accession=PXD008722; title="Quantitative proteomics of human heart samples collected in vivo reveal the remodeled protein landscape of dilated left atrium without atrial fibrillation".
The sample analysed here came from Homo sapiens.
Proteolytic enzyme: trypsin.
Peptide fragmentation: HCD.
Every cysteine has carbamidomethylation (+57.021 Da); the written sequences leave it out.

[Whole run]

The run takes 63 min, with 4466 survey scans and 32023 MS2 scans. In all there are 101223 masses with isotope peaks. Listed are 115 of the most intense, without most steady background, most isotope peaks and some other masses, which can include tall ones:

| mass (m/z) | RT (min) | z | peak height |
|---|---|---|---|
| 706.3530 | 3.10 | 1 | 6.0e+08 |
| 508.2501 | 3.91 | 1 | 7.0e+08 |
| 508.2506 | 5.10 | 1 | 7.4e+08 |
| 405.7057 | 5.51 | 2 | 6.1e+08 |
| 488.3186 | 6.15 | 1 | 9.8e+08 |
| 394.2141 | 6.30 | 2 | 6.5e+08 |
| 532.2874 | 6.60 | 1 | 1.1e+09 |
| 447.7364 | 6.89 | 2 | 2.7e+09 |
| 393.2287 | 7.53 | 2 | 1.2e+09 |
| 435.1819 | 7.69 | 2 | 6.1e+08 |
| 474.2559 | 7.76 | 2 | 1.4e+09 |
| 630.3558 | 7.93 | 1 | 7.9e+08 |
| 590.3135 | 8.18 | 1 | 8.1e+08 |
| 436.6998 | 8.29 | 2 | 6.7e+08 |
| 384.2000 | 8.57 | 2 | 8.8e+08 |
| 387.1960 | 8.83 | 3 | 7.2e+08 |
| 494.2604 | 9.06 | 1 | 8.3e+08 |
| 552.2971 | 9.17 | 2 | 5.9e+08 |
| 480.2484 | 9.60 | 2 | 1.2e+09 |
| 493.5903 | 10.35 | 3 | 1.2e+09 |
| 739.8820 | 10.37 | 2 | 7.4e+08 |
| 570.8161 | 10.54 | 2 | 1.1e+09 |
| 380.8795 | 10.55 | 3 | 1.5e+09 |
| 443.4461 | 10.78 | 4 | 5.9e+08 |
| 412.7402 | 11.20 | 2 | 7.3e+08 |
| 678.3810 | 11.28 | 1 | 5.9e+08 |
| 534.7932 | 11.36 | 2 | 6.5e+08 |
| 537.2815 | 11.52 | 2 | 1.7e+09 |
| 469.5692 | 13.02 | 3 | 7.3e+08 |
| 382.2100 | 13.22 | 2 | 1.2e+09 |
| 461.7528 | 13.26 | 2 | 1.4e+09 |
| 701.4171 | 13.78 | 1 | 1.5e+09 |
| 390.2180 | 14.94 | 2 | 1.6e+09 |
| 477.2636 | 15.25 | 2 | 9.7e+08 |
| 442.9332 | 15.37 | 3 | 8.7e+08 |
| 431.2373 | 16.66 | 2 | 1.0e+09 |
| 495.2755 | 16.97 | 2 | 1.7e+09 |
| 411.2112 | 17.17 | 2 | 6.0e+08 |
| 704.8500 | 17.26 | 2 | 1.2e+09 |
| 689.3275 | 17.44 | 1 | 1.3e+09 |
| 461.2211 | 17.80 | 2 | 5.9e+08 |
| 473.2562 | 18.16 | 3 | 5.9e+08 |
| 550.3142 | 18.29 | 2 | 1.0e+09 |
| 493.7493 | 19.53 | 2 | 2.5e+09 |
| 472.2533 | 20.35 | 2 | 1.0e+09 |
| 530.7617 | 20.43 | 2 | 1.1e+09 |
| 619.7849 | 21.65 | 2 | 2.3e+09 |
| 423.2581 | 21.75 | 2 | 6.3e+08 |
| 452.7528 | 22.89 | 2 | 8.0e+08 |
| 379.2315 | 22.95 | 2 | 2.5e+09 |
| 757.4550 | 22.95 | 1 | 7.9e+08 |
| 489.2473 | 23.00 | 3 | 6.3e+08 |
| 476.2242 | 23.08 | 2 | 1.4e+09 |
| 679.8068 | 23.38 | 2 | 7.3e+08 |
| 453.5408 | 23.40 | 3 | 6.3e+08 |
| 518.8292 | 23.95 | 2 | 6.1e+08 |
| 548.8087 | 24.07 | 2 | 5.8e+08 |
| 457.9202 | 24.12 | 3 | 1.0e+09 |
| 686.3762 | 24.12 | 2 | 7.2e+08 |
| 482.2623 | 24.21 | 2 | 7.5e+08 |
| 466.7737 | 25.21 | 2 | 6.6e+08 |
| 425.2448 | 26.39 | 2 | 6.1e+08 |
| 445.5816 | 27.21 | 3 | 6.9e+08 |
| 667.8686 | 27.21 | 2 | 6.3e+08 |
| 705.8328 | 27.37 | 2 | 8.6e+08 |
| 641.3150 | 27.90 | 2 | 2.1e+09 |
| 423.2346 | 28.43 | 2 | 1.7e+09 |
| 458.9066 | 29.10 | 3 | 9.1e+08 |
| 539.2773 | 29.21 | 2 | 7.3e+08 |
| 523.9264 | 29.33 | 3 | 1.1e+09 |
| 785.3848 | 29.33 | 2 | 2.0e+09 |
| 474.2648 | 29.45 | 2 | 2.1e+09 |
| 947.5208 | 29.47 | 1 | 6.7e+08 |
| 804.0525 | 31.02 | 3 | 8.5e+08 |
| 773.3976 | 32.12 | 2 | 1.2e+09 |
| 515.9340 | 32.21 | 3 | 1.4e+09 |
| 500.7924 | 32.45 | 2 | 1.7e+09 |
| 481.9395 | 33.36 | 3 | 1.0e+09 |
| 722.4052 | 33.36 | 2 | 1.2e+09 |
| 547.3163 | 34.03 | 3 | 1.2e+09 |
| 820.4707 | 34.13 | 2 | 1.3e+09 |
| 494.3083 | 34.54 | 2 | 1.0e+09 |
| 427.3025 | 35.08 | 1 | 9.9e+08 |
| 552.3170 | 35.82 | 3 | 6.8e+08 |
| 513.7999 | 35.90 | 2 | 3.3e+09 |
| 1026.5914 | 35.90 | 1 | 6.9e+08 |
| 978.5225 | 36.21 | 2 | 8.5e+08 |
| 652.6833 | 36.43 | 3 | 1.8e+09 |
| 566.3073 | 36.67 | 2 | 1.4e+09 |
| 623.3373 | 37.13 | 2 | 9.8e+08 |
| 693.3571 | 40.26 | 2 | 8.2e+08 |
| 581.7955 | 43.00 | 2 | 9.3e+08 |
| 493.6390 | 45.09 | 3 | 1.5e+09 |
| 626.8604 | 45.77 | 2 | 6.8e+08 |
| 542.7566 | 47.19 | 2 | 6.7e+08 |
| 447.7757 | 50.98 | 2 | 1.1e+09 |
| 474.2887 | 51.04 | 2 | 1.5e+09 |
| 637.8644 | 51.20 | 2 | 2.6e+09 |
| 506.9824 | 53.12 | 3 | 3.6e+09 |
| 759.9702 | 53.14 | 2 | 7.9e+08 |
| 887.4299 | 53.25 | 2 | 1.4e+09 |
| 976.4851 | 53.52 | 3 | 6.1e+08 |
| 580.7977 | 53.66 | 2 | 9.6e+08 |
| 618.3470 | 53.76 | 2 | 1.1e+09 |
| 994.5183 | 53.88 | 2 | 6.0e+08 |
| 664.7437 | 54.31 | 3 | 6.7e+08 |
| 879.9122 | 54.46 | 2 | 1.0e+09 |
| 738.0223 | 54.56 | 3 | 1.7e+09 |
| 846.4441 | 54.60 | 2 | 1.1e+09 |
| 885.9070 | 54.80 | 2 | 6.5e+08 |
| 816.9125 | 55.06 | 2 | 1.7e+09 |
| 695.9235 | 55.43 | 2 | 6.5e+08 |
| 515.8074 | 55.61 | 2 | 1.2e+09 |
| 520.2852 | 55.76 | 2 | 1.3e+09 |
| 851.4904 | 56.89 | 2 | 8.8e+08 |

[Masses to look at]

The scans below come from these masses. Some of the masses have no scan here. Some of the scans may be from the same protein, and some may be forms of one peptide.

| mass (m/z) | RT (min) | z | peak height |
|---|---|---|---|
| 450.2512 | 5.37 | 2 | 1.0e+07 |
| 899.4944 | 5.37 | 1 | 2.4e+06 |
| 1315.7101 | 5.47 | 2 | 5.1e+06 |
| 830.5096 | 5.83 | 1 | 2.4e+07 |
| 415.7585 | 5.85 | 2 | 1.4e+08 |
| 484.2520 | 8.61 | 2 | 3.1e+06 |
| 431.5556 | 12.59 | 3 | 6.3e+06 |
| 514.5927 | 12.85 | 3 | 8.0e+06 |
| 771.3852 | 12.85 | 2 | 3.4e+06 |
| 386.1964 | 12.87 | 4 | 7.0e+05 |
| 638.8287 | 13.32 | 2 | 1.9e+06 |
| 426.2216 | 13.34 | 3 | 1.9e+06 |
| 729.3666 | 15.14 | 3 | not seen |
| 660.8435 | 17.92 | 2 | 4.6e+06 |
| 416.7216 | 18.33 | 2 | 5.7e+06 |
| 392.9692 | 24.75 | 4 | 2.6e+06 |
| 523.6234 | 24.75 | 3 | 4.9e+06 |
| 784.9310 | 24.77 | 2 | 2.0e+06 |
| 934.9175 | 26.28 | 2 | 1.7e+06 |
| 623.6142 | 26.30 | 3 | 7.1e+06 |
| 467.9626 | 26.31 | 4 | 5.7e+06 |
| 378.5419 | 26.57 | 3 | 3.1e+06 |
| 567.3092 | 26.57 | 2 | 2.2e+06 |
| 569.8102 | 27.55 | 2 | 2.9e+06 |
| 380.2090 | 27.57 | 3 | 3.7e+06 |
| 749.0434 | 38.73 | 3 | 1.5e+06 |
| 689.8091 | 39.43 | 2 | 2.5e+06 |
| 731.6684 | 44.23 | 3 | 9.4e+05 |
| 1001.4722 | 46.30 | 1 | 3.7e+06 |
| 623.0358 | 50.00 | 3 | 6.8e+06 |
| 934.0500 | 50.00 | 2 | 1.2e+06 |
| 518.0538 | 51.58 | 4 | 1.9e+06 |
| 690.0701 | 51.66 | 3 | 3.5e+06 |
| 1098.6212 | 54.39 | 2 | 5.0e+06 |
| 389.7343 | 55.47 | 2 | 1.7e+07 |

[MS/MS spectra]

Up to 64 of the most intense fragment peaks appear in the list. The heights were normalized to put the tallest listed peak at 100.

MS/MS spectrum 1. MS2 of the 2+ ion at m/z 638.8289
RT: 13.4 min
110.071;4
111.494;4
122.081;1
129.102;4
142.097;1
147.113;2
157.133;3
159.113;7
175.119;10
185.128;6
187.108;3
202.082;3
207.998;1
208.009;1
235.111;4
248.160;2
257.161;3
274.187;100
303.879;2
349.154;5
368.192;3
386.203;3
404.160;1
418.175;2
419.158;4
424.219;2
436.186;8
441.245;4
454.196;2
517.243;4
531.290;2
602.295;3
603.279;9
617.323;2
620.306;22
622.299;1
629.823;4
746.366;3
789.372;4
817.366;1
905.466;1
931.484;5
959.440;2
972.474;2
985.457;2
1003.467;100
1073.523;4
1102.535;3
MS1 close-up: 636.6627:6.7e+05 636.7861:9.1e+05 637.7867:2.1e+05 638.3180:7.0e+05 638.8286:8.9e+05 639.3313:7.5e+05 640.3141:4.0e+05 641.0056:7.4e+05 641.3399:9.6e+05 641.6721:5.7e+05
Matched peaks:
175.119 y1 +R
274.187 y2 +V
617.323 y5 +EVD
746.366 y6 +E
187.108 b2 +SV
531.290 b5 +TSR
789.372 b7 +EE
1003.467 b9 +VD
1102.535 b10 +V
257.161 y2-NH3
972.474 y8-NH3
1073.523 y9-NH3
985.457 b9-H2O
159.113 a2
629.823 p-H2O^2
Rank 1: SVTSREEVDVR
Conf.: confident

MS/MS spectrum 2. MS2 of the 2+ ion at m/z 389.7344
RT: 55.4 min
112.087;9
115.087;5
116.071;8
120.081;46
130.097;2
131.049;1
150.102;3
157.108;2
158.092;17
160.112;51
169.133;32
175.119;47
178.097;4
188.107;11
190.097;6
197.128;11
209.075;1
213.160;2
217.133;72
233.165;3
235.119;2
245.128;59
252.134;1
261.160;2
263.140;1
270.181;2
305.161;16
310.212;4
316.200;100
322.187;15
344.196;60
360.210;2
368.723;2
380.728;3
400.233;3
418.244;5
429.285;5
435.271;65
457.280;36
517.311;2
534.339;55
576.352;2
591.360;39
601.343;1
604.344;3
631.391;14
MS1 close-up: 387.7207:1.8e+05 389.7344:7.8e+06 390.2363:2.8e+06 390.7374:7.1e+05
Matched peaks: none
Rank 1: not identified

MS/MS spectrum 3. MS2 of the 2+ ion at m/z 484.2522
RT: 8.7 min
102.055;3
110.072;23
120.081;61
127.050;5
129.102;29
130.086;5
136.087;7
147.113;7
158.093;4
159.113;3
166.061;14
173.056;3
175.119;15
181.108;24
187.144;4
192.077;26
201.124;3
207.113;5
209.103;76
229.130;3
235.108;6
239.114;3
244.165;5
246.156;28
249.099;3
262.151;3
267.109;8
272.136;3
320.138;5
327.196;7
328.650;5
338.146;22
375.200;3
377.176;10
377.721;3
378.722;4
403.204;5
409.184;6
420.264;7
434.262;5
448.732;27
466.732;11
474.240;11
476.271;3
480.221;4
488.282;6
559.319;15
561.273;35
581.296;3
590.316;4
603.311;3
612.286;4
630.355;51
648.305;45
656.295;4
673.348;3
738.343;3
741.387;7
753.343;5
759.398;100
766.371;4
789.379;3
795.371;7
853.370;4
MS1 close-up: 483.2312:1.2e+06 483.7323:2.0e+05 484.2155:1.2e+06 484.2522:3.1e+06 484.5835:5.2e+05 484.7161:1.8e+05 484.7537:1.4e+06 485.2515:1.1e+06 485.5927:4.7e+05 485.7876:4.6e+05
Matched peaks:
175.119 y1 +R
246.156 y2 +A
375.200 y3 +E
488.282 y4 +L
559.319 y5 +A
630.355 y6 +A
759.398 y7 +E
448.732 y8^2 +H
209.103 b2 +AH
338.146 b3 +E
409.184 b4 +A
480.221 b5 +A
158.093 y1-NH3
229.130 y2-NH3
741.387 y7-H2O
320.138 b3-H2O
181.108 a2
239.114 int HE-CO
249.099 int HE-H2O
267.109 int HE
102.055 imm(E)
110.072 imm(H)
Rank 1: AHEAALEAR
Conf.: confident
Probably mixed in: GDFSSANNR, 2+, precursor 484.22. Ions: b2 173.056, y3 403.204, y4 474.240, y5 561.273, y6 648.305, y7 795.371

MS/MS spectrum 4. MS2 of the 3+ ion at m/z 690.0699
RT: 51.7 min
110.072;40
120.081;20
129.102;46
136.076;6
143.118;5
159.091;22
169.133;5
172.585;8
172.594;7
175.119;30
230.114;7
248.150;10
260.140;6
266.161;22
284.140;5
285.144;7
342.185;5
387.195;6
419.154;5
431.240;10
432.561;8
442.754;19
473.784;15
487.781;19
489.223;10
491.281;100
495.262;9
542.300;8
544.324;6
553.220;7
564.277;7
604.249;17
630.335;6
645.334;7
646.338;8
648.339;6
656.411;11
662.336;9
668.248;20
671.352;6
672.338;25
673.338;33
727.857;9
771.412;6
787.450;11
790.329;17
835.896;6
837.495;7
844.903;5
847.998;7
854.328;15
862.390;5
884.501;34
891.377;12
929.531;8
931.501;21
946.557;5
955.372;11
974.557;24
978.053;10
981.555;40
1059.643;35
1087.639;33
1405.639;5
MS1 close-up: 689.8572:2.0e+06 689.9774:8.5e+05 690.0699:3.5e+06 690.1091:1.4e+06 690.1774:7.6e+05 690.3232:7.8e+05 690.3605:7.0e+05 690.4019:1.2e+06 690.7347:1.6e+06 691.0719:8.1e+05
Matched peaks:
175.119 y1 +R
656.411 y6
787.450 y7 +M
884.501 y8 +P
442.754 y8^2
981.555 y9 +P
491.281 y9^2
847.998 y15^2
929.531 y16^2 +Y
978.053 y17^2 +P
837.495 b7
974.557 b8 +H
487.781 b8^2
1087.639 b9 +L
544.324 b9^2
946.557 a8
1059.643 a9
110.072 imm(H)
136.076 imm(Y)
Rank 1: IPYPRPIHLPPMGLTPLR
Conf.: confident

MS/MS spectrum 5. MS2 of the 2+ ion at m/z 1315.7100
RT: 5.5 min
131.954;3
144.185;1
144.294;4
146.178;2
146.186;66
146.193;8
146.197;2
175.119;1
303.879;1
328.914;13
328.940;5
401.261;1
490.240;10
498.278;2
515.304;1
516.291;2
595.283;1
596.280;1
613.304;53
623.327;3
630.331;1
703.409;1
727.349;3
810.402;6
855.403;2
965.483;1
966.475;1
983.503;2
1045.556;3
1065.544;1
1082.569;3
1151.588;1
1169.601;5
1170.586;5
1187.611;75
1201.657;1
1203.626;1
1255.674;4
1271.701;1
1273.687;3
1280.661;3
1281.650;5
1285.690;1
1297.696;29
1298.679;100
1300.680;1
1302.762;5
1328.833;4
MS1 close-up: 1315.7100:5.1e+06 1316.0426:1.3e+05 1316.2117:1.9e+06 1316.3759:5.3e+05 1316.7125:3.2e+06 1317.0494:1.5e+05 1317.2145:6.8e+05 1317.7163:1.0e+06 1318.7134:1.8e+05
Matched peaks: none
Rank 1: none found

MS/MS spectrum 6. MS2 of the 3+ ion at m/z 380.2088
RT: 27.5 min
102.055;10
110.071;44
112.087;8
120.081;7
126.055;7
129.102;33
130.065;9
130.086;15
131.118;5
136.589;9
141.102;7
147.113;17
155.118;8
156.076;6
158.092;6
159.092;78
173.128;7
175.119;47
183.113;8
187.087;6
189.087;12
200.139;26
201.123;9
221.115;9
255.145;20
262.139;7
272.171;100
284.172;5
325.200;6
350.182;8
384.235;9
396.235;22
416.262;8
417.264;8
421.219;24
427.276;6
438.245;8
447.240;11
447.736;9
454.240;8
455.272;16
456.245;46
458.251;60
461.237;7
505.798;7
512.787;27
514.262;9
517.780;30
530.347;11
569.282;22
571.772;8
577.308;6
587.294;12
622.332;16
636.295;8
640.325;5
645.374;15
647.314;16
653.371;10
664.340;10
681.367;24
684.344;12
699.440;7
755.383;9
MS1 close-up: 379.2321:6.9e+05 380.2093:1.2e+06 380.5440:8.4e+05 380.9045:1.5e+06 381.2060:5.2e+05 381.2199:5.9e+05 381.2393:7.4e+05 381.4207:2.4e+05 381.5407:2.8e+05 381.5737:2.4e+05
Matched peaks:
175.119 y1 +R
272.171 y2 +P
136.589 y2^2
458.251 y3 +W
587.294 y4 +E
684.344 y5 +P
755.383 y6 +A
456.245 y7^2 +R
512.787 y8^2 +I
384.235 b3 +NIR
455.272 b4 +A
681.367 b6 +PE
158.092 y1-NH3
255.145 y2-NH3
221.115 y3-NH3^2
569.282 y4-H2O
447.240 y7-H2O^2
447.736 y7-NH3^2
438.245 b4-NH3
664.340 b6-NH3
200.139 a2
427.276 a4
653.371 a6
325.200 int RAP
454.240 int RAPE
102.055 imm(E)
112.087 imm(R-NH3)
159.092 imm(W)
Rank 1: NIRAPEWPR
Conf.: confident

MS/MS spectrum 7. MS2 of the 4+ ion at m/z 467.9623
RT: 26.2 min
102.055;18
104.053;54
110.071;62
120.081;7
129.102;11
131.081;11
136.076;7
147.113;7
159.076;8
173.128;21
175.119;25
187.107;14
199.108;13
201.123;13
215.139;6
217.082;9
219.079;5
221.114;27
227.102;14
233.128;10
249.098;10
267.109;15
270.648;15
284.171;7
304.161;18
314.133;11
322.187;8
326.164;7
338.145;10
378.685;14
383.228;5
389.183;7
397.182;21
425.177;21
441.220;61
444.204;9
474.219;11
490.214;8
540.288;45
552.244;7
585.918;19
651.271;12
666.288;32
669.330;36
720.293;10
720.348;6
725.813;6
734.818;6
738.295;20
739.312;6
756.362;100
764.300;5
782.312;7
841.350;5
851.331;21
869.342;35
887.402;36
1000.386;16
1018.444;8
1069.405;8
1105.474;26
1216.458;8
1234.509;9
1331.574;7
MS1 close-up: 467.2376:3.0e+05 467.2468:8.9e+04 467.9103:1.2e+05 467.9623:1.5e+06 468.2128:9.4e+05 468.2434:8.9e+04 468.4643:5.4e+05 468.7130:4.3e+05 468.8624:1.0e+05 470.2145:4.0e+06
Matched peaks:
175.119 y1 +R
304.161 y2 +E
441.220 y3 +H
221.114 y3^2
540.288 y4 +V
270.648 y4^2
669.330 y5 +E
756.362 y6 +S
378.685 y6^2
887.402 y7 +M
444.204 y7^2
1018.444 y8 +M
1105.474 y9 +S
1234.509 y10 +E
1331.574 y11 +P
666.288 y11^2
734.818 y12^2 +H
490.214 y12^3
585.918 y15^3 +SAE
201.123 b2 +IS
326.164 y5-H2O^2
725.813 y12-H2O^2
173.128 a2
131.081 int SA-CO
159.076 int SA
199.108 int PE-CO
217.082 int ES
219.079 int SM
227.102 int PE
249.098 int EH-H2O
267.109 int EH
314.133 int PES
338.145 int AEH
425.177 int SAEH
102.055 imm(E)
104.053 imm(M)
110.071 imm(H)
Rank 1: ISAEHPESMMSEVHER
Conf.: confident

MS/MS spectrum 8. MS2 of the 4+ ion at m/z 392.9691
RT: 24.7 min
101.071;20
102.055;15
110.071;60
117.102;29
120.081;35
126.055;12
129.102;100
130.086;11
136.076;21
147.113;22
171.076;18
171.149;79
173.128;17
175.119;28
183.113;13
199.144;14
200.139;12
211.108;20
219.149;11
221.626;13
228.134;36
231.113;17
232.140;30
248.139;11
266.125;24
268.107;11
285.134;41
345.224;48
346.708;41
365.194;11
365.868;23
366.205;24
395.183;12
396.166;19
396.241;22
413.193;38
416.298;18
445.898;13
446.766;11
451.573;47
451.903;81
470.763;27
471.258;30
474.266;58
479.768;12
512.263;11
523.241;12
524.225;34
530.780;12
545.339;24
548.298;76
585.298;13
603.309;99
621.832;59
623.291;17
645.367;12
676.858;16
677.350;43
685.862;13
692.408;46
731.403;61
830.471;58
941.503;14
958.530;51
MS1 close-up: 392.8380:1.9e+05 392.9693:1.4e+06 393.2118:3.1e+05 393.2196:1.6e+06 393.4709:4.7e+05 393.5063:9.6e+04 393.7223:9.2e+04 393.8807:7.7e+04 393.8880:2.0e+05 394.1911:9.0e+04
Matched peaks:
175.119 y1 +R
232.140 y2 +G
345.224 y3 +L
603.309 y5 +EE
731.403 y6 +K
366.205 y6^2
830.471 y7 +V
958.530 y8 +Q
479.768 y8^2
621.832 y10^2 +FH
685.862 y11^2 +Q
199.144 b2 +VV
474.266 b4 +QF
548.298 b9^2
365.868 b9^3
585.298 y5-H2O
941.503 y8-NH3
470.763 y8-H2O^2
471.258 y8-NH3^2
676.858 y11-H2O^2
677.350 y11-NH3^2
171.149 a2
200.139 int VQ-CO
228.134 int VQ
266.125 int HQ
285.134 int FH
365.194 int HQV
413.193 int QFH
512.263 int VQFH
101.071 imm(Q)
102.055 imm(E)
110.071 imm(H)
120.081 imm(F)
Rank 1: VVQFHQVKEELGR
Conf.: confident

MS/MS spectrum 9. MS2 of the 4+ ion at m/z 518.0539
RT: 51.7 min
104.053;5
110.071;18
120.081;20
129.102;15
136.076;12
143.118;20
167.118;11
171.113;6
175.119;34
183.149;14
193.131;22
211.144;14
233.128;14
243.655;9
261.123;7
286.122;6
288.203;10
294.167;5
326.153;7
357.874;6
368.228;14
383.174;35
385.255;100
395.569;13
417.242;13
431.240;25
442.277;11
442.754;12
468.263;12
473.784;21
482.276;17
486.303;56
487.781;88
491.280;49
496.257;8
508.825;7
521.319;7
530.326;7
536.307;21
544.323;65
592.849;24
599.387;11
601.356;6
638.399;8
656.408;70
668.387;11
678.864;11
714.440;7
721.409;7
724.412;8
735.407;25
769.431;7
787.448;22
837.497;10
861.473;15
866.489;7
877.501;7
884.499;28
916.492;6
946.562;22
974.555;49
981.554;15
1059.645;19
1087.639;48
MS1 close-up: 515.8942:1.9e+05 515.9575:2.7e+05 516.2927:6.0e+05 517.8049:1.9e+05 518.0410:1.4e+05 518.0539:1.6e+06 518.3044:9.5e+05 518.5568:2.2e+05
Matched peaks:
175.119 y1 +R
288.203 y2 +L
385.255 y3 +P
193.131 y3^2
486.303 y4 +T
243.655 y4^2
599.387 y5 +L
656.408 y6 +G
787.448 y7 +M
884.499 y8 +P
442.754 y8^2
981.554 y9 +P
491.280 y9^2
211.144 b2 +IP
724.412 b6
837.497 b7 +I
974.555 b8 +H
487.781 b8^2
1087.639 b9 +L
544.323 b9^2
592.849 b10^2 +P
395.569 b10^3
735.407 b13^2 +PMG
368.228 y3-NH3
638.399 y6-H2O
769.431 y7-H2O
866.489 y8-H2O
482.276 y9-H2O^2
183.149 a2
946.562 a8
1059.645 a9
143.118 int GL-CO
171.113 int GL
233.128 int PY-CO
261.123 int PY
286.122 int PMG
326.153 int PPM
383.174 int PPMG
496.257 int PPMGL
601.356 int PRPIH
714.440 int PRPIHL
104.053 imm(M)
110.071 imm(H)
136.076 imm(Y)
Rank 1: IPYPRPIHLPPMGLTPLR at M+1
Conf.: confident

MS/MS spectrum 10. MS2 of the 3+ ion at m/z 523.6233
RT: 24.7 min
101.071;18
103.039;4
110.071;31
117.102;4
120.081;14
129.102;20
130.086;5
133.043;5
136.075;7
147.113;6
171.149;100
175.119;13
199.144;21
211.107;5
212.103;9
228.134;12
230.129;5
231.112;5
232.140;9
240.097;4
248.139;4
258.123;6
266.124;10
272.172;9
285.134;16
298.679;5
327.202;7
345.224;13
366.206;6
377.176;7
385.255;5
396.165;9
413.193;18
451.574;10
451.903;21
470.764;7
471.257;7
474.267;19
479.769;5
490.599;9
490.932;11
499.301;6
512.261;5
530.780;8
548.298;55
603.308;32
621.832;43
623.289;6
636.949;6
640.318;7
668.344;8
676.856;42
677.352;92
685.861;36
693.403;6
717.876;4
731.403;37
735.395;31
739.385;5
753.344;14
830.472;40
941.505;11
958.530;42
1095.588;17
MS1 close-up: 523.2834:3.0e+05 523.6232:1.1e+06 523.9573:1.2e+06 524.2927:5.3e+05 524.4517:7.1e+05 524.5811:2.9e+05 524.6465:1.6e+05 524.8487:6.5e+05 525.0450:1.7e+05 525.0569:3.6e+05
The same neutral mass as scan 8, in a different charge state and at about the same time. The peaks in common include scan 8's y5, y6, y6^2, y7, y8, y8^2, y10^2 and y11^2.
Matched peaks:
175.119 y1 +R
232.140 y2 +G
345.224 y3 +L
603.308 y5 +EE
731.403 y6 +K
366.206 y6^2
830.472 y7 +V
958.530 y8 +Q
479.769 y8^2
621.832 y10^2 +FH
685.861 y11^2 +Q
735.395 y12^2 +V
490.599 y12^3
199.144 b2 +VV
327.202 b3 +Q
474.267 b4 +F
739.385 b6 +HQ
1095.588 b9 +VKE
548.298 b9^2
941.505 y8-NH3
470.764 y8-H2O^2
471.257 y8-NH3^2
676.856 y11-H2O^2
677.352 y11-NH3^2
171.149 a2
228.134 int VQ
266.124 int HQ
285.134 int FH
413.193 int QFH
512.261 int VQFH
101.071 imm(Q)
110.071 imm(H)
120.081 imm(F)
490.932 y12^3 13C
Rank 1: VVQFHQVKEELGR
Conf.: confident

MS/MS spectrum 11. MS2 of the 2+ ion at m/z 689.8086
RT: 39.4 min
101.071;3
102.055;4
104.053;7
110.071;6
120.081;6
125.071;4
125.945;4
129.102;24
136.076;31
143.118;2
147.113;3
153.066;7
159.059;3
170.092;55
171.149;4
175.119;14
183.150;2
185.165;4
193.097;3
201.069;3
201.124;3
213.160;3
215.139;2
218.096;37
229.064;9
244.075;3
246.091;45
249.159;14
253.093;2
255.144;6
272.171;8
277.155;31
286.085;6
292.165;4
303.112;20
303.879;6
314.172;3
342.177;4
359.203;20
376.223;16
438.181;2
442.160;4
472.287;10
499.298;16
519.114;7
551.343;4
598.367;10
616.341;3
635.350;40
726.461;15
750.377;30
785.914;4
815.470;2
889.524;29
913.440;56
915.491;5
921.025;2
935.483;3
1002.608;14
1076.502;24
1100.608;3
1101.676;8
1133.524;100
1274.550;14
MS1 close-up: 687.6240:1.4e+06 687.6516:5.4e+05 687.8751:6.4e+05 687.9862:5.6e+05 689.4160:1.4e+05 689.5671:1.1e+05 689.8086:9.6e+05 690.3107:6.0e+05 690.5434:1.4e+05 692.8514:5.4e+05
Matched peaks:
175.119 y1 +R
272.171 y2 +P
359.203 y3 +S
472.287 y4 +I
635.350 y5 +Y
750.377 y6 +D
913.440 y7 +Y
1076.502 y8 +Y
1133.524 y9 +G
246.091 b2 +NM
303.112 b3 +G
255.144 y2-NH3
342.177 y3-NH3
229.064 b2-NH3
286.085 b3-NH3
218.096 a2
201.124 int IS
442.160 int YYD
104.053 imm(M)
136.076 imm(Y)
Rank 1: NMGYYDYISPR
Conf.: confident
Probably mixed in: LYVIYKVPQVR, 2+, precursor 689.42. Ions: b2 277.155, b3 376.223, y4 499.298, y5 598.367, y6 726.461, y7 889.524, y8 1002.608, y9 1101.676

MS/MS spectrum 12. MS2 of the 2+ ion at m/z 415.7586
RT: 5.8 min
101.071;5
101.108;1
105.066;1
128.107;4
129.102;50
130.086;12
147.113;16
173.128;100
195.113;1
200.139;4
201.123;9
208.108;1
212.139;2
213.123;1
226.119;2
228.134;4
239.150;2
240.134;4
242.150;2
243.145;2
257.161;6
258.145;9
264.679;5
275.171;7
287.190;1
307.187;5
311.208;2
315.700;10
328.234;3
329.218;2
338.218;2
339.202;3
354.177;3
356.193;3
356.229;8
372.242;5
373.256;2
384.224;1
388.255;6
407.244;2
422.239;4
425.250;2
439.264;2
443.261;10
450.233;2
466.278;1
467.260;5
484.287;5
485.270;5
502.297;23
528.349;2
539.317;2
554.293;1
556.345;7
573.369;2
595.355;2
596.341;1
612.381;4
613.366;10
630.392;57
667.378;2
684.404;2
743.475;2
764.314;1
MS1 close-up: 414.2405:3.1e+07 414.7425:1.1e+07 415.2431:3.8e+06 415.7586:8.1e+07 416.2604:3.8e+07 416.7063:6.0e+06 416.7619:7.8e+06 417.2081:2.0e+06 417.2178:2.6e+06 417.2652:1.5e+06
Matched peaks:
147.113 y1 +K
275.171 y2 +Q
388.255 y3 +I
502.297 y4 +N
630.392 y5 +K
315.700 y5^2
743.475 y6 +I
372.242 y6^2
201.123 b2 +SI
329.218 b3 +K
443.261 b4 +N
556.345 b5 +I
684.404 b6 +Q
129.102 y1-H2O
130.086 y1-NH3
257.161 y2-H2O
258.145 y2-NH3
484.287 y4-H2O
485.270 y4-NH3
613.366 y5-NH3
307.187 y5-NH3^2
311.208 b3-H2O
425.250 b4-H2O
539.317 b5-NH3
667.378 b6-NH3
173.128 a2
528.349 a5
407.244 p-NH3^2
200.139 int NI-CO
228.134 int NI
242.150 int IQ
243.145 int KN
356.193 int NIQ
356.229 int IKN
101.071 imm(Q)
101.108 imm(K)
Rank 1: SIKNIQK
Conf.: confident

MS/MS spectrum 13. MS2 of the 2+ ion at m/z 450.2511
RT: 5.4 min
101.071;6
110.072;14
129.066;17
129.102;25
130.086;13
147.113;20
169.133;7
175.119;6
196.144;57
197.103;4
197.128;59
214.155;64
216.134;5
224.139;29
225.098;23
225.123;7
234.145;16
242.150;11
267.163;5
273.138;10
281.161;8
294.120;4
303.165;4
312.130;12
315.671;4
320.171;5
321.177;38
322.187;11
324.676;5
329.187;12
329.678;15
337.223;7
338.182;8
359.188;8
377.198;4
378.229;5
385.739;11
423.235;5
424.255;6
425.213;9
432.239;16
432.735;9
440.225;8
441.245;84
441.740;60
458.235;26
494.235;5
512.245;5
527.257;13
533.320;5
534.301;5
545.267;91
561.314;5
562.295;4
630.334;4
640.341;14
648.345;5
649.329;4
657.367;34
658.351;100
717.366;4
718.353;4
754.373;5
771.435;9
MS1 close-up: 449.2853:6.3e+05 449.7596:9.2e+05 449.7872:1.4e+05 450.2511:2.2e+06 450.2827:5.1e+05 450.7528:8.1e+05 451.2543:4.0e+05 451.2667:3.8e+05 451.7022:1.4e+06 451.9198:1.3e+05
Matched peaks:
147.113 y1 +K
234.145 y2 +S
321.177 y3 +S
458.235 y4 +H
545.267 y5 +S
273.138 y5^2
658.351 y6 +I
329.678 y6^2
771.435 y7 +I
242.150 b2 +QI
377.198 b7^2
129.102 y1-H2O
130.086 y1-NH3
216.134 y2-H2O
303.165 y3-H2O
440.225 y4-H2O
527.257 y5-H2O
640.341 y6-H2O
224.139 b2-H2O
225.123 b2-NH3
337.223 b3-H2O
424.255 b4-H2O
561.314 b5-H2O
562.295 b5-NH3
281.161 b5-H2O^2
648.345 b6-H2O
649.329 b6-NH3
324.676 b6-H2O^2
101.071 a1
214.155 a2
441.245 p-H2O^2
441.740 p-NH3^2
197.103 int SH-CO
225.098 int SH
294.120 int SHS-H2O
312.130 int SHS
320.171 int ISH-H2O
338.182 int ISH
425.213 int ISHS
110.072 imm(H)
Rank 1: QIISHSSK
Conf.: confident

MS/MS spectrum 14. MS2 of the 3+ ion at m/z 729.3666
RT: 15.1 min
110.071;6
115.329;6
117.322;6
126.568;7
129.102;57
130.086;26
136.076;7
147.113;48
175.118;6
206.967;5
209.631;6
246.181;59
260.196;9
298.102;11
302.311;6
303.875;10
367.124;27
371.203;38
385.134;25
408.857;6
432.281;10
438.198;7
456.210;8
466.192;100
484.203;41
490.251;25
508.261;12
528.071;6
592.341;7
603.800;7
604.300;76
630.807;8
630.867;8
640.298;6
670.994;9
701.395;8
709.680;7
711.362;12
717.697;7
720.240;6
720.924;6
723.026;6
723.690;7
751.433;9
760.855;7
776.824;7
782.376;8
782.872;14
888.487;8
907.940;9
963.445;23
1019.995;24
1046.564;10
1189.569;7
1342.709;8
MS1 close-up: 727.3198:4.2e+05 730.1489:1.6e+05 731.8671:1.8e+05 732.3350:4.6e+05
Matched peaks:
147.113 y1 +K
260.196 y2 +L
751.433 y6
888.487 y7 +H
1046.564 y9 +SA
603.800 y10^2 +C
782.872 y13^2 +TEQ
907.940 y15^2 +HL
371.203 b3 +RVD
508.261 b4 +H
490.251 b8^2
963.445 b16^2
1019.995 b17^2 +L
129.102 y1-H2O
130.086 y1-NH3
1189.569 y10-NH3
640.298 b11-H2O^2
723.026 p-H2O^3
110.071 imm(H)
136.076 imm(Y)
604.300 y10^2 13C
Rank 1: RVDHLTEQCSAHKEYALK at M+1
Conf.: confident

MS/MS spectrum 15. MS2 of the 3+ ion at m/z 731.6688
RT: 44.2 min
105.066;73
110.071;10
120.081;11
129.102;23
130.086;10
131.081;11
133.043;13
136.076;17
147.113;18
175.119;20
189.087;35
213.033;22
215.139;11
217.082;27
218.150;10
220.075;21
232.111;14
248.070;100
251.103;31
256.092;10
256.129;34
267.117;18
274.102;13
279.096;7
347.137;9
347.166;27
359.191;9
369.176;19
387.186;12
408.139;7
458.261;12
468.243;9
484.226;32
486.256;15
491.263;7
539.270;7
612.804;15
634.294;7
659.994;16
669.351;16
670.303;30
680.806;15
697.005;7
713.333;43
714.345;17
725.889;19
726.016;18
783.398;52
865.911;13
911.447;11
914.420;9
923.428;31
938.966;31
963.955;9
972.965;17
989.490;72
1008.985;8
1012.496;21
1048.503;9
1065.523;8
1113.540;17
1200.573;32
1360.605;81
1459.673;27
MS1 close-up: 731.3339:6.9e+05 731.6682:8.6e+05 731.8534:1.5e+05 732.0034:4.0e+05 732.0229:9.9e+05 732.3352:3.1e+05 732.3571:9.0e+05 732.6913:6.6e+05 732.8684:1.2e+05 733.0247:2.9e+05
Matched peaks:
175.119 y1 +R
347.166 y3 +GD
484.226 y4 +H
670.303 y5 +W
911.447 y7 +QL
1012.496 y8 +T
1113.540 y9 +T
1200.573 y10 +S
1360.605 y11 +C
680.806 y11^2
1459.673 y12 +V
865.911 y15^2 +GTL
972.965 y17^2 +VN(+0.98)
248.070 b2 +SC
347.137 b3 +V
963.955 y17-H2O^2
220.075 a2
189.087 int ST
215.139 int TL
256.092 int N(+0.98)GT-H2O
274.102 int N(+0.98)GT
387.186 int N(+0.98)GTL
110.071 imm(H)
133.043 imm(C(cam))
Rank 1: SCVN(+0.98)GTLVCSTTQLWHGDR at M+1
Conf.: probable

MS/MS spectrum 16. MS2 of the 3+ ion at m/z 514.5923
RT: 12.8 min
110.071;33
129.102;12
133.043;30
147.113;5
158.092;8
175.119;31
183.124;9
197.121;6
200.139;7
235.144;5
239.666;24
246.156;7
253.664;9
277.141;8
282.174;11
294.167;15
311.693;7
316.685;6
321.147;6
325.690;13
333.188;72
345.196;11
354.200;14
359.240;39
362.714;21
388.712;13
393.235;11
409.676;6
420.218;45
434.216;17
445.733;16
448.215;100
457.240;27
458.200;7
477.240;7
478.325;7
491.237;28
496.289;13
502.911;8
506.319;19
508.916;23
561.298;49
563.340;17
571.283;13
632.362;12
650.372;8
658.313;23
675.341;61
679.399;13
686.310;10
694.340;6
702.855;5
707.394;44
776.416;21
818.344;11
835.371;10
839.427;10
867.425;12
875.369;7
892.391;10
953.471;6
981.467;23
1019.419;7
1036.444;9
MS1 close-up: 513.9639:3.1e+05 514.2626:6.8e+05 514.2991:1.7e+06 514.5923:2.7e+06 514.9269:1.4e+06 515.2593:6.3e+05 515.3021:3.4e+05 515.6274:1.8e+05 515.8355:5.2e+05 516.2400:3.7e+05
Matched peaks:
175.119 y1 +R
246.156 y2 +A
333.188 y3 +S
448.215 y4 +D
561.298 y5 +L
675.341 y6 +N
835.371 y7 +C
892.391 y8 +G
1036.444 y10 +GS
702.855 y13^2 +RVI
294.167 b2 +HR
393.235 b3 +V
197.121 b3^2
506.319 b4 +I
253.664 b4^2
563.340 b5 +G
282.174 b5^2
650.372 b6 +S
325.690 b6^2
707.394 b7 +G
354.200 b7^2
867.425 b8 +C
434.216 b8^2
981.467 b9 +N
491.237 b9^2
158.092 y1-NH3
658.313 y6-NH3
818.344 y7-NH3
409.676 y7-NH3^2
875.369 y8-NH3
1019.419 y10-NH3
694.340 y13-NH3^2
277.141 b2-NH3
632.362 b6-H2O
316.685 b6-H2O^2
345.196 b7-H2O^2
478.325 a4
679.399 a7
839.427 a8
953.471 a9
508.916 p-NH3^3
110.071 imm(H)
133.043 imm(C(cam))
Rank 1: HRVIGSGCNLDSAR
Conf.: confident

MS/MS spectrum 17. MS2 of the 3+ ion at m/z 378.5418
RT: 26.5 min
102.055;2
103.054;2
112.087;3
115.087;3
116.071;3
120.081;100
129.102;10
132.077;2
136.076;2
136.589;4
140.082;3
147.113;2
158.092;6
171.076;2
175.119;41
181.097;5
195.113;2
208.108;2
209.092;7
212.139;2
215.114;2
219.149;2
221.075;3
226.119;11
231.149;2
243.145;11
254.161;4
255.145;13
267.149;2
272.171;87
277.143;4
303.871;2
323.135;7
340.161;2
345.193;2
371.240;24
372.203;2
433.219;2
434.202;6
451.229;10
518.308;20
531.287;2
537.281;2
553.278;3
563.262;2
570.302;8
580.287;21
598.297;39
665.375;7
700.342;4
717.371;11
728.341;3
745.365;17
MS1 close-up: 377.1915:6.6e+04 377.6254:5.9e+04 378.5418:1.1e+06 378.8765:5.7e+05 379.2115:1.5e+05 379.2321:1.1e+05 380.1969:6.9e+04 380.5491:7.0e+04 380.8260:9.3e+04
Matched peaks:
175.119 y1 +R
272.171 y2 +P
136.589 y2^2
371.240 y3 +V
518.308 y4 +F
665.375 y5 +F
158.092 y1-NH3
254.161 y2-H2O
255.145 y2-NH3
209.092 b2-H2O
323.135 b3-H2O
451.229 b4-H2O
226.119 b4-H2O^2
598.297 b5-H2O
745.365 b6-H2O
102.055 a1
243.145 int NK
537.281 int NKFF
112.087 imm(R-NH3)
120.081 imm(F)
Rank 1: EPNKFFVPR
Conf.: confident

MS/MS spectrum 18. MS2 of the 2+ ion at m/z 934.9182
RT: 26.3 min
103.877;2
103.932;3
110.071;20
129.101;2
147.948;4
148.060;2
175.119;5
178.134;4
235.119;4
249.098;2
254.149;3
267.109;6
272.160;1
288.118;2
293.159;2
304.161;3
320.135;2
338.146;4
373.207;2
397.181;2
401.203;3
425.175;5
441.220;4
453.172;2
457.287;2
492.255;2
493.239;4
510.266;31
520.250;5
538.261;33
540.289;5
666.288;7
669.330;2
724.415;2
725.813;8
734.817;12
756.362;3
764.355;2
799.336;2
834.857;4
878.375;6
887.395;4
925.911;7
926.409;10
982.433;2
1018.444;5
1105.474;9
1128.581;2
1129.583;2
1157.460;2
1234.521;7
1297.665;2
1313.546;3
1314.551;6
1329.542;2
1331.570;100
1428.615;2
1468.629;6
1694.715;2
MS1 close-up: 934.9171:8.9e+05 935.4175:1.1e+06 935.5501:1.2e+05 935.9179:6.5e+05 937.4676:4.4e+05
Same neutral mass as scan 7, in a different charge state and at about the same time. The peaks in common include scan 7's y6, y7, y8, y9, y10, y11, y11^2 and y12^2.
Matched peaks:
175.119 y1 +R
304.161 y2 +E
441.220 y3 +H
540.289 y4 +V
669.330 y5 +E
756.362 y6 +S
887.395 y7 +M
1018.444 y8 +M
1105.474 y9 +S
1234.521 y10 +E
1331.570 y11 +P
666.288 y11^2
1468.629 y12 +H
734.817 y12^2
799.336 y13^2 +E
834.857 y14^2 +A
878.375 y15^2 +S
272.160 b3 +ISA
401.203 b4 +E
538.261 b5 +H
764.355 b7 +PE
982.433 b9 +SM
1329.542 b12 +MSE
1428.615 b13 +V
1694.715 b15 +HE
1314.551 y11-NH3
725.813 y12-H2O^2
254.149 b3-H2O
520.250 b5-H2O
373.207 a4
510.266 a5
925.911 p-H2O^2
926.409 p-NH3^2
235.119 int HP
249.098 int EH-H2O
267.109 int EH
288.118 int SAE
320.135 int AEH-H2O
338.146 int AEH
425.175 int SAEH
110.071 imm(H)
Rank 1: ISAEHPESMMSEVHER
Conf.: confident

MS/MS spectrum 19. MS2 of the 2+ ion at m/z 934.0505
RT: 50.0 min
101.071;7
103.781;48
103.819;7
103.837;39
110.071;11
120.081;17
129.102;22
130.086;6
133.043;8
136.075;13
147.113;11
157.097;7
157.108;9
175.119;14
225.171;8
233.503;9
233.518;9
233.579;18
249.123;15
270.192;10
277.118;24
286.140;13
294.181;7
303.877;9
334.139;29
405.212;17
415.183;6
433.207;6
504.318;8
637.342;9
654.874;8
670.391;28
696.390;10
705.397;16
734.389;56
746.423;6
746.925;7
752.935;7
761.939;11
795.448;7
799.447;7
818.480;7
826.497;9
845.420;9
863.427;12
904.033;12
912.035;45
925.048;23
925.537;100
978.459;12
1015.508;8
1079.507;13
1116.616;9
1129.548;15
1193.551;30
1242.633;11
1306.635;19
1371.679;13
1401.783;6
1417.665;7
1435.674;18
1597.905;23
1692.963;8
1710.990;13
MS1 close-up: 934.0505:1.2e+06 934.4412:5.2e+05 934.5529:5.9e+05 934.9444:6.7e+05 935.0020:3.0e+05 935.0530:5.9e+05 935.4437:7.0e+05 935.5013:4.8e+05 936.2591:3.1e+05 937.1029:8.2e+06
Matched peaks:
175.119 y1 +R
1116.616 y10
1401.783 y13 +ATI
1597.905 y15 +PV
1710.990 y16 +L
270.192 b2 +RL
654.874 b12^2
705.397 b13^2 +T
761.939 b14^2 +L
818.480 b15^2 +L
1692.963 b16 +G
157.108 y1-H2O
696.390 b13-H2O^2
752.935 b14-H2O^2
925.048 p-H2O^2
925.537 p-NH3^2
110.071 imm(H)
120.081 imm(F)
Rank 1: RLPVATIFTTHATLLGR
Conf.: confident

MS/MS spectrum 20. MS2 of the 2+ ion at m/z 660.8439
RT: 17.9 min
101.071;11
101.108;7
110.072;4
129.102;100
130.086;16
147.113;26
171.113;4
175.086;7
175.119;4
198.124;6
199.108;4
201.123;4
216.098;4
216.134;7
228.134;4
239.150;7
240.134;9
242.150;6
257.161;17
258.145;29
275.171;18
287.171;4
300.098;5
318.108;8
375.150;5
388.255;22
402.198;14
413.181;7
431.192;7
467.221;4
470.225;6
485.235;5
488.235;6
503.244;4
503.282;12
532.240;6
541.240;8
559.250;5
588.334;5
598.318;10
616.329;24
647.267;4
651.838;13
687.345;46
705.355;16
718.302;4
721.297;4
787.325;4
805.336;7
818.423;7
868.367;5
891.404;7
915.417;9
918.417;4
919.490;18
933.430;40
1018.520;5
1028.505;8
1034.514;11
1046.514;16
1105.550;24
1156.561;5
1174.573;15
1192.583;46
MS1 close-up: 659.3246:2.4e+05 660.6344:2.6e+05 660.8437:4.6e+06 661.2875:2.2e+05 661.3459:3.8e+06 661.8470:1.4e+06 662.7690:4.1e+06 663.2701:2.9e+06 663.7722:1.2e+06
Matched peaks:
147.113 y1 +K
275.171 y2 +Q
388.255 y3 +I
503.282 y4 +D
705.355 y5 +W(+15.99)
919.490 y7 +TL
1034.514 y8 +D
1105.550 y9 +A
1192.583 y10 +S
216.134 b2 +KS
287.171 b3 +A
402.198 b4 +D
503.244 b5 +T
616.329 b6 +L
933.430 b8 +W(+15.99)D
467.221 b8^2
1046.514 b9 +I
1174.573 b10 +Q
129.102 y1-H2O
130.086 y1-NH3
257.161 y2-H2O
258.145 y2-NH3
687.345 y5-H2O
198.124 b2-H2O
199.108 b2-NH3
485.235 b5-H2O
598.318 b6-H2O
915.417 b8-H2O
1028.505 b9-H2O
1156.561 b10-H2O
101.108 a1
588.334 a6
1018.520 a9
651.838 p-H2O^2
242.150 int IQ
318.108 int W(+15.99)D
375.150 int SADT
431.192 int LW(+15.99)D
532.240 int DTLW(+15.99)
559.250 int W(+15.99)DIQ
101.071 imm(Q)
Rank 1: KSADTLW(+15.99)DIQK
Conf.: probable

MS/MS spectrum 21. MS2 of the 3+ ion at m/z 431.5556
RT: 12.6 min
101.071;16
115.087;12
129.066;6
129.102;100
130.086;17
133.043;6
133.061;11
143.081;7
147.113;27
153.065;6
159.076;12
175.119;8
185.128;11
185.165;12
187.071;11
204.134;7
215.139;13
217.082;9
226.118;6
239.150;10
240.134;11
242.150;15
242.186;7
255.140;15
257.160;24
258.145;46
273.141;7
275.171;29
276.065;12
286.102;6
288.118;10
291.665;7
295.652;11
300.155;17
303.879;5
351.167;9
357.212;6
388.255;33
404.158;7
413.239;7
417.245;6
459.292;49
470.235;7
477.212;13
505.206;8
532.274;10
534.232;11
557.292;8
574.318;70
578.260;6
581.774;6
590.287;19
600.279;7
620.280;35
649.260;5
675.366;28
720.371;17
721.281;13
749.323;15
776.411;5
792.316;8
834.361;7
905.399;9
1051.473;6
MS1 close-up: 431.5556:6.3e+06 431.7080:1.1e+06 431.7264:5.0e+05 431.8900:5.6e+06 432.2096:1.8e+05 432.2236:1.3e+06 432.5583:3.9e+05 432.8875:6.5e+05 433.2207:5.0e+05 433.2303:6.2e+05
Matched peaks:
147.113 y1 +K
275.171 y2 +Q
388.255 y3 +L
459.292 y4 +A
574.318 y5 +D
675.366 y6 +T
776.411 y7 +T
1051.473 y9 +DC
590.287 y10^2 +K
242.186 b2 +IK
357.212 b3 +D
834.361 b7
905.399 b8 +A
129.102 y1-H2O
130.086 y1-NH3
257.160 y2-H2O
258.145 y2-NH3
557.292 y5-NH3
581.774 y10-NH3^2
600.279 b5-H2O
351.167 b6-H2O^2
159.076 int DA-CO
185.128 int AL
187.071 int DA
217.082 int TD
242.150 int LQ
276.065 int DC
288.118 int TDA
300.155 int DAL
404.158 int KDC
505.206 int KDCT
101.071 imm(Q)
133.043 imm(C(cam))
Rank 1: IKDCTTDALQK
Conf.: confident

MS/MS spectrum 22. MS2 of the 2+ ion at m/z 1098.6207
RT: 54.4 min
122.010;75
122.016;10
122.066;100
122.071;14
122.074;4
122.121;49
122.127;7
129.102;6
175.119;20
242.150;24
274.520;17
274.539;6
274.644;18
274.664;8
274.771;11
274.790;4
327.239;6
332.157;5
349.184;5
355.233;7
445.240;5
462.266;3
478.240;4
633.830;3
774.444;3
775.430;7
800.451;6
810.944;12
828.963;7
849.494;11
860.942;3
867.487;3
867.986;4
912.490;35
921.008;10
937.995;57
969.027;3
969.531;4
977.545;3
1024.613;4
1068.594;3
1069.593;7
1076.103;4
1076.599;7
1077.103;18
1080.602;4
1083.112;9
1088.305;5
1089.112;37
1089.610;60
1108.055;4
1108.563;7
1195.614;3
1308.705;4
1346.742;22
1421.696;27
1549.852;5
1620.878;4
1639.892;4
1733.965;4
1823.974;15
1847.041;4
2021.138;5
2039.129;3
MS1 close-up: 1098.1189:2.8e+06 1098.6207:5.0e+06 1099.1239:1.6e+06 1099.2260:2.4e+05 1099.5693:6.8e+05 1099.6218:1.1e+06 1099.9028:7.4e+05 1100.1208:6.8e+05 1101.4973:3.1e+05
Matched peaks:
175.119 y1 +R
349.184 y3 +SS
462.266 y4 +L
774.444 y7 +QAL
1346.742 y13
800.451 y15^2 +PR
828.963 y16^2 +G
921.008 y18^2 +PS
977.545 y19^2 +L
242.150 b3 +AGL
355.233 b4 +L
849.494 b9
1308.705 b14
1549.852 b16 +IQ
775.430 b16^2
1620.878 b17 +A
810.944 b17^2
1733.965 b18 +L
867.487 b18^2
1847.041 b19 +L
2021.138 b21 +SS
332.157 y3-NH3
445.240 y4-NH3
1639.892 y16-NH3
1823.974 y18-NH3
912.490 y18-NH3^2
969.027 y19-NH3^2
327.239 a4
1089.112 p-H2O^2
1089.610 p-NH3^2
867.986 b18^2 13C
969.531 y19-NH3^2 13C
Rank 1: AGLLPSGPRPGYAAIQALLSSR at M+1
Conf.: confident

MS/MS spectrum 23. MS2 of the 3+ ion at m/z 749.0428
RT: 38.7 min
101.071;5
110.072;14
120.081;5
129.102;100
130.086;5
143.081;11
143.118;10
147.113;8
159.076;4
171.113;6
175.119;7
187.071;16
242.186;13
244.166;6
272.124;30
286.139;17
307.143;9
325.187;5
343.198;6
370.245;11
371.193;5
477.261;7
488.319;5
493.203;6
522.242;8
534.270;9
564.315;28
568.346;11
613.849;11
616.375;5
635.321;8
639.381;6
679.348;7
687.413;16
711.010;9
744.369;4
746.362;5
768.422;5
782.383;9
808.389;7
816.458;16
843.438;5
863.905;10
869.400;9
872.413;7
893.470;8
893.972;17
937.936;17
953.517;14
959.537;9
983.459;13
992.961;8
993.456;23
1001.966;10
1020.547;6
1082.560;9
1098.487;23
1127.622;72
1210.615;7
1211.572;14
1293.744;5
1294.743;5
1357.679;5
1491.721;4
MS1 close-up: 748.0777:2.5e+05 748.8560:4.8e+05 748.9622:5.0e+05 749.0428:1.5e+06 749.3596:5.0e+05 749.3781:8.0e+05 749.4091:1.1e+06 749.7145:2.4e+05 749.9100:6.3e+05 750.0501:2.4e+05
Matched peaks:
175.119 y1 +R
488.319 y4 +LLS
616.375 y5 +Q
687.413 y6 +A
816.458 y7 +E
953.517 y8 +H
477.261 y8^2
1082.560 y9 +E
1210.615 y10 +Q
1357.679 y11 +F
679.348 y11^2
808.389 y13^2 +EE
872.413 y14^2 +Q
937.936 y15^2 +M
1001.966 y16^2 +Q
711.010 y17^3 +K
242.186 b2 +LK
370.245 b3 +Q
863.905 y14-NH3^2
992.961 y16-H2O^2
993.456 y16-NH3^2
101.071 imm(Q)
110.072 imm(H)
120.081 imm(F)
Rank 1: LKQMQEEFQEHEAQLLSR at M+1
Conf.: confident

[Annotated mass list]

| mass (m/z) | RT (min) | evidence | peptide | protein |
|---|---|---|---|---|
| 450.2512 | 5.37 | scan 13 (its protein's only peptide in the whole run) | QIISHSSK | RAB3GAP1 (rests on one peptide) |
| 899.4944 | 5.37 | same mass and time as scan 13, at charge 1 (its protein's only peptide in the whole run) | QIISHSSK | RAB3GAP1 (rests on one peptide) |
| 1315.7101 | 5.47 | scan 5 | unknown | - |
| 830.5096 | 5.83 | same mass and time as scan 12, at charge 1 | SIKNIQK | ATP5F1C |
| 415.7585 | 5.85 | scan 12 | SIKNIQK | ATP5F1C |
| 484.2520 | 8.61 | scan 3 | AHEAALEAR | ERC1 |
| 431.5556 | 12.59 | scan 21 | IKDCTTDALQK | CCDC141 |
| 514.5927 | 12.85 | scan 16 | HRVIGSGCNLDSAR | LDHB |
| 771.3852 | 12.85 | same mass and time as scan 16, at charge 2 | HRVIGSGCNLDSAR | LDHB |
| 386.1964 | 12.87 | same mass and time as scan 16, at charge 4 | HRVIGSGCNLDSAR | LDHB |
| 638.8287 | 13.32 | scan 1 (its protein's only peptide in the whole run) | SVTSREEVDVR | HARS1 (rests on one peptide) |
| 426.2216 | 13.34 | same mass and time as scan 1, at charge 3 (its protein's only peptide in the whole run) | SVTSREEVDVR | HARS1 (rests on one peptide) |
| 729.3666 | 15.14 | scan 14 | RVDHLTEQCSAHKEYALK at M+1 | CCDC141 |
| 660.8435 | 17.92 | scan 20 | KSADTLW(+15.99)DIQK | LDHB |
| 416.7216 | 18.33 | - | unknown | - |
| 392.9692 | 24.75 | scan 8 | VVQFHQVKEELGR | CCDC141 |
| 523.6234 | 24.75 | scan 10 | VVQFHQVKEELGR | CCDC141 |
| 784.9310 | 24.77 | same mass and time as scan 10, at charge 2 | VVQFHQVKEELGR | CCDC141 |
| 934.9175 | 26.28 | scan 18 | ISAEHPESMMSEVHER | CCDC141 |
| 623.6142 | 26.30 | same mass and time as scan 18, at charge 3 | ISAEHPESMMSEVHER | CCDC141 |
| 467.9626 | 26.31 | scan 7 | ISAEHPESMMSEVHER | CCDC141 |
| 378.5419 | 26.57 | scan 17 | EPNKFFVPR | PYGM |
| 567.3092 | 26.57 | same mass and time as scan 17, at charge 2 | EPNKFFVPR | PYGM |
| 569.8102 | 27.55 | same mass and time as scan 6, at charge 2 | NIRAPEWPR | GYS1 |
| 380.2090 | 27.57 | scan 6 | NIRAPEWPR | GYS1 |
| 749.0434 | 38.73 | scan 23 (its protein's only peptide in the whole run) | LKQMQEEFQEHEAQLLSR at M+1 | MUL1 (rests on one peptide) |
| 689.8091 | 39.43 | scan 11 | NMGYYDYISPR | OGDHL |
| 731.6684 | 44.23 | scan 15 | SCVN(+0.98)GTLVCSTTQLWHGDR at M+1 | KIF13A |
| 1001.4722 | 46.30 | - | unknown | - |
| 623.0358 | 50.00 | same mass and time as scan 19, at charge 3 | RLPVATIFTTHATLLGR | GYS1 |
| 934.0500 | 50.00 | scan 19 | RLPVATIFTTHATLLGR | GYS1 |
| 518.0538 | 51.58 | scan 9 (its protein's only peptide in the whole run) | IPYPRPIHLPPMGLTPLR at M+1 | LYRM1 (rests on one peptide) |
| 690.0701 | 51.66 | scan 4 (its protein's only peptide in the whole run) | IPYPRPIHLPPMGLTPLR | LYRM1 (rests on one peptide) |
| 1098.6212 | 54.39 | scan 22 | AGLLPSGPRPGYAAIQALLSSR at M+1 | FDXR |
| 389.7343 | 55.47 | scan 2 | unknown | - |

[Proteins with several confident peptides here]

- Scans 6 and 19: 2 peptides of Glycogen [starch] synthase, muscle (GYS1, P13807). These scans cover residues 195-211 and 687-695 of its 737 residues.
- Scans 7, 8, 10, 14, 18 and 21: 4 peptides of Coiled-coil domain-containing protein 141 (CCDC141, Q6ZP82). These scans cover residues 400-410, 438-455, 789-801 and 1315-1330 of its 1530 residues.
- Scans 16 and 20: 2 peptides of L-lactate dehydrogenase B chain (LDHB, P07195). These scans cover residues 157-170 and 319-329 of its 334 residues.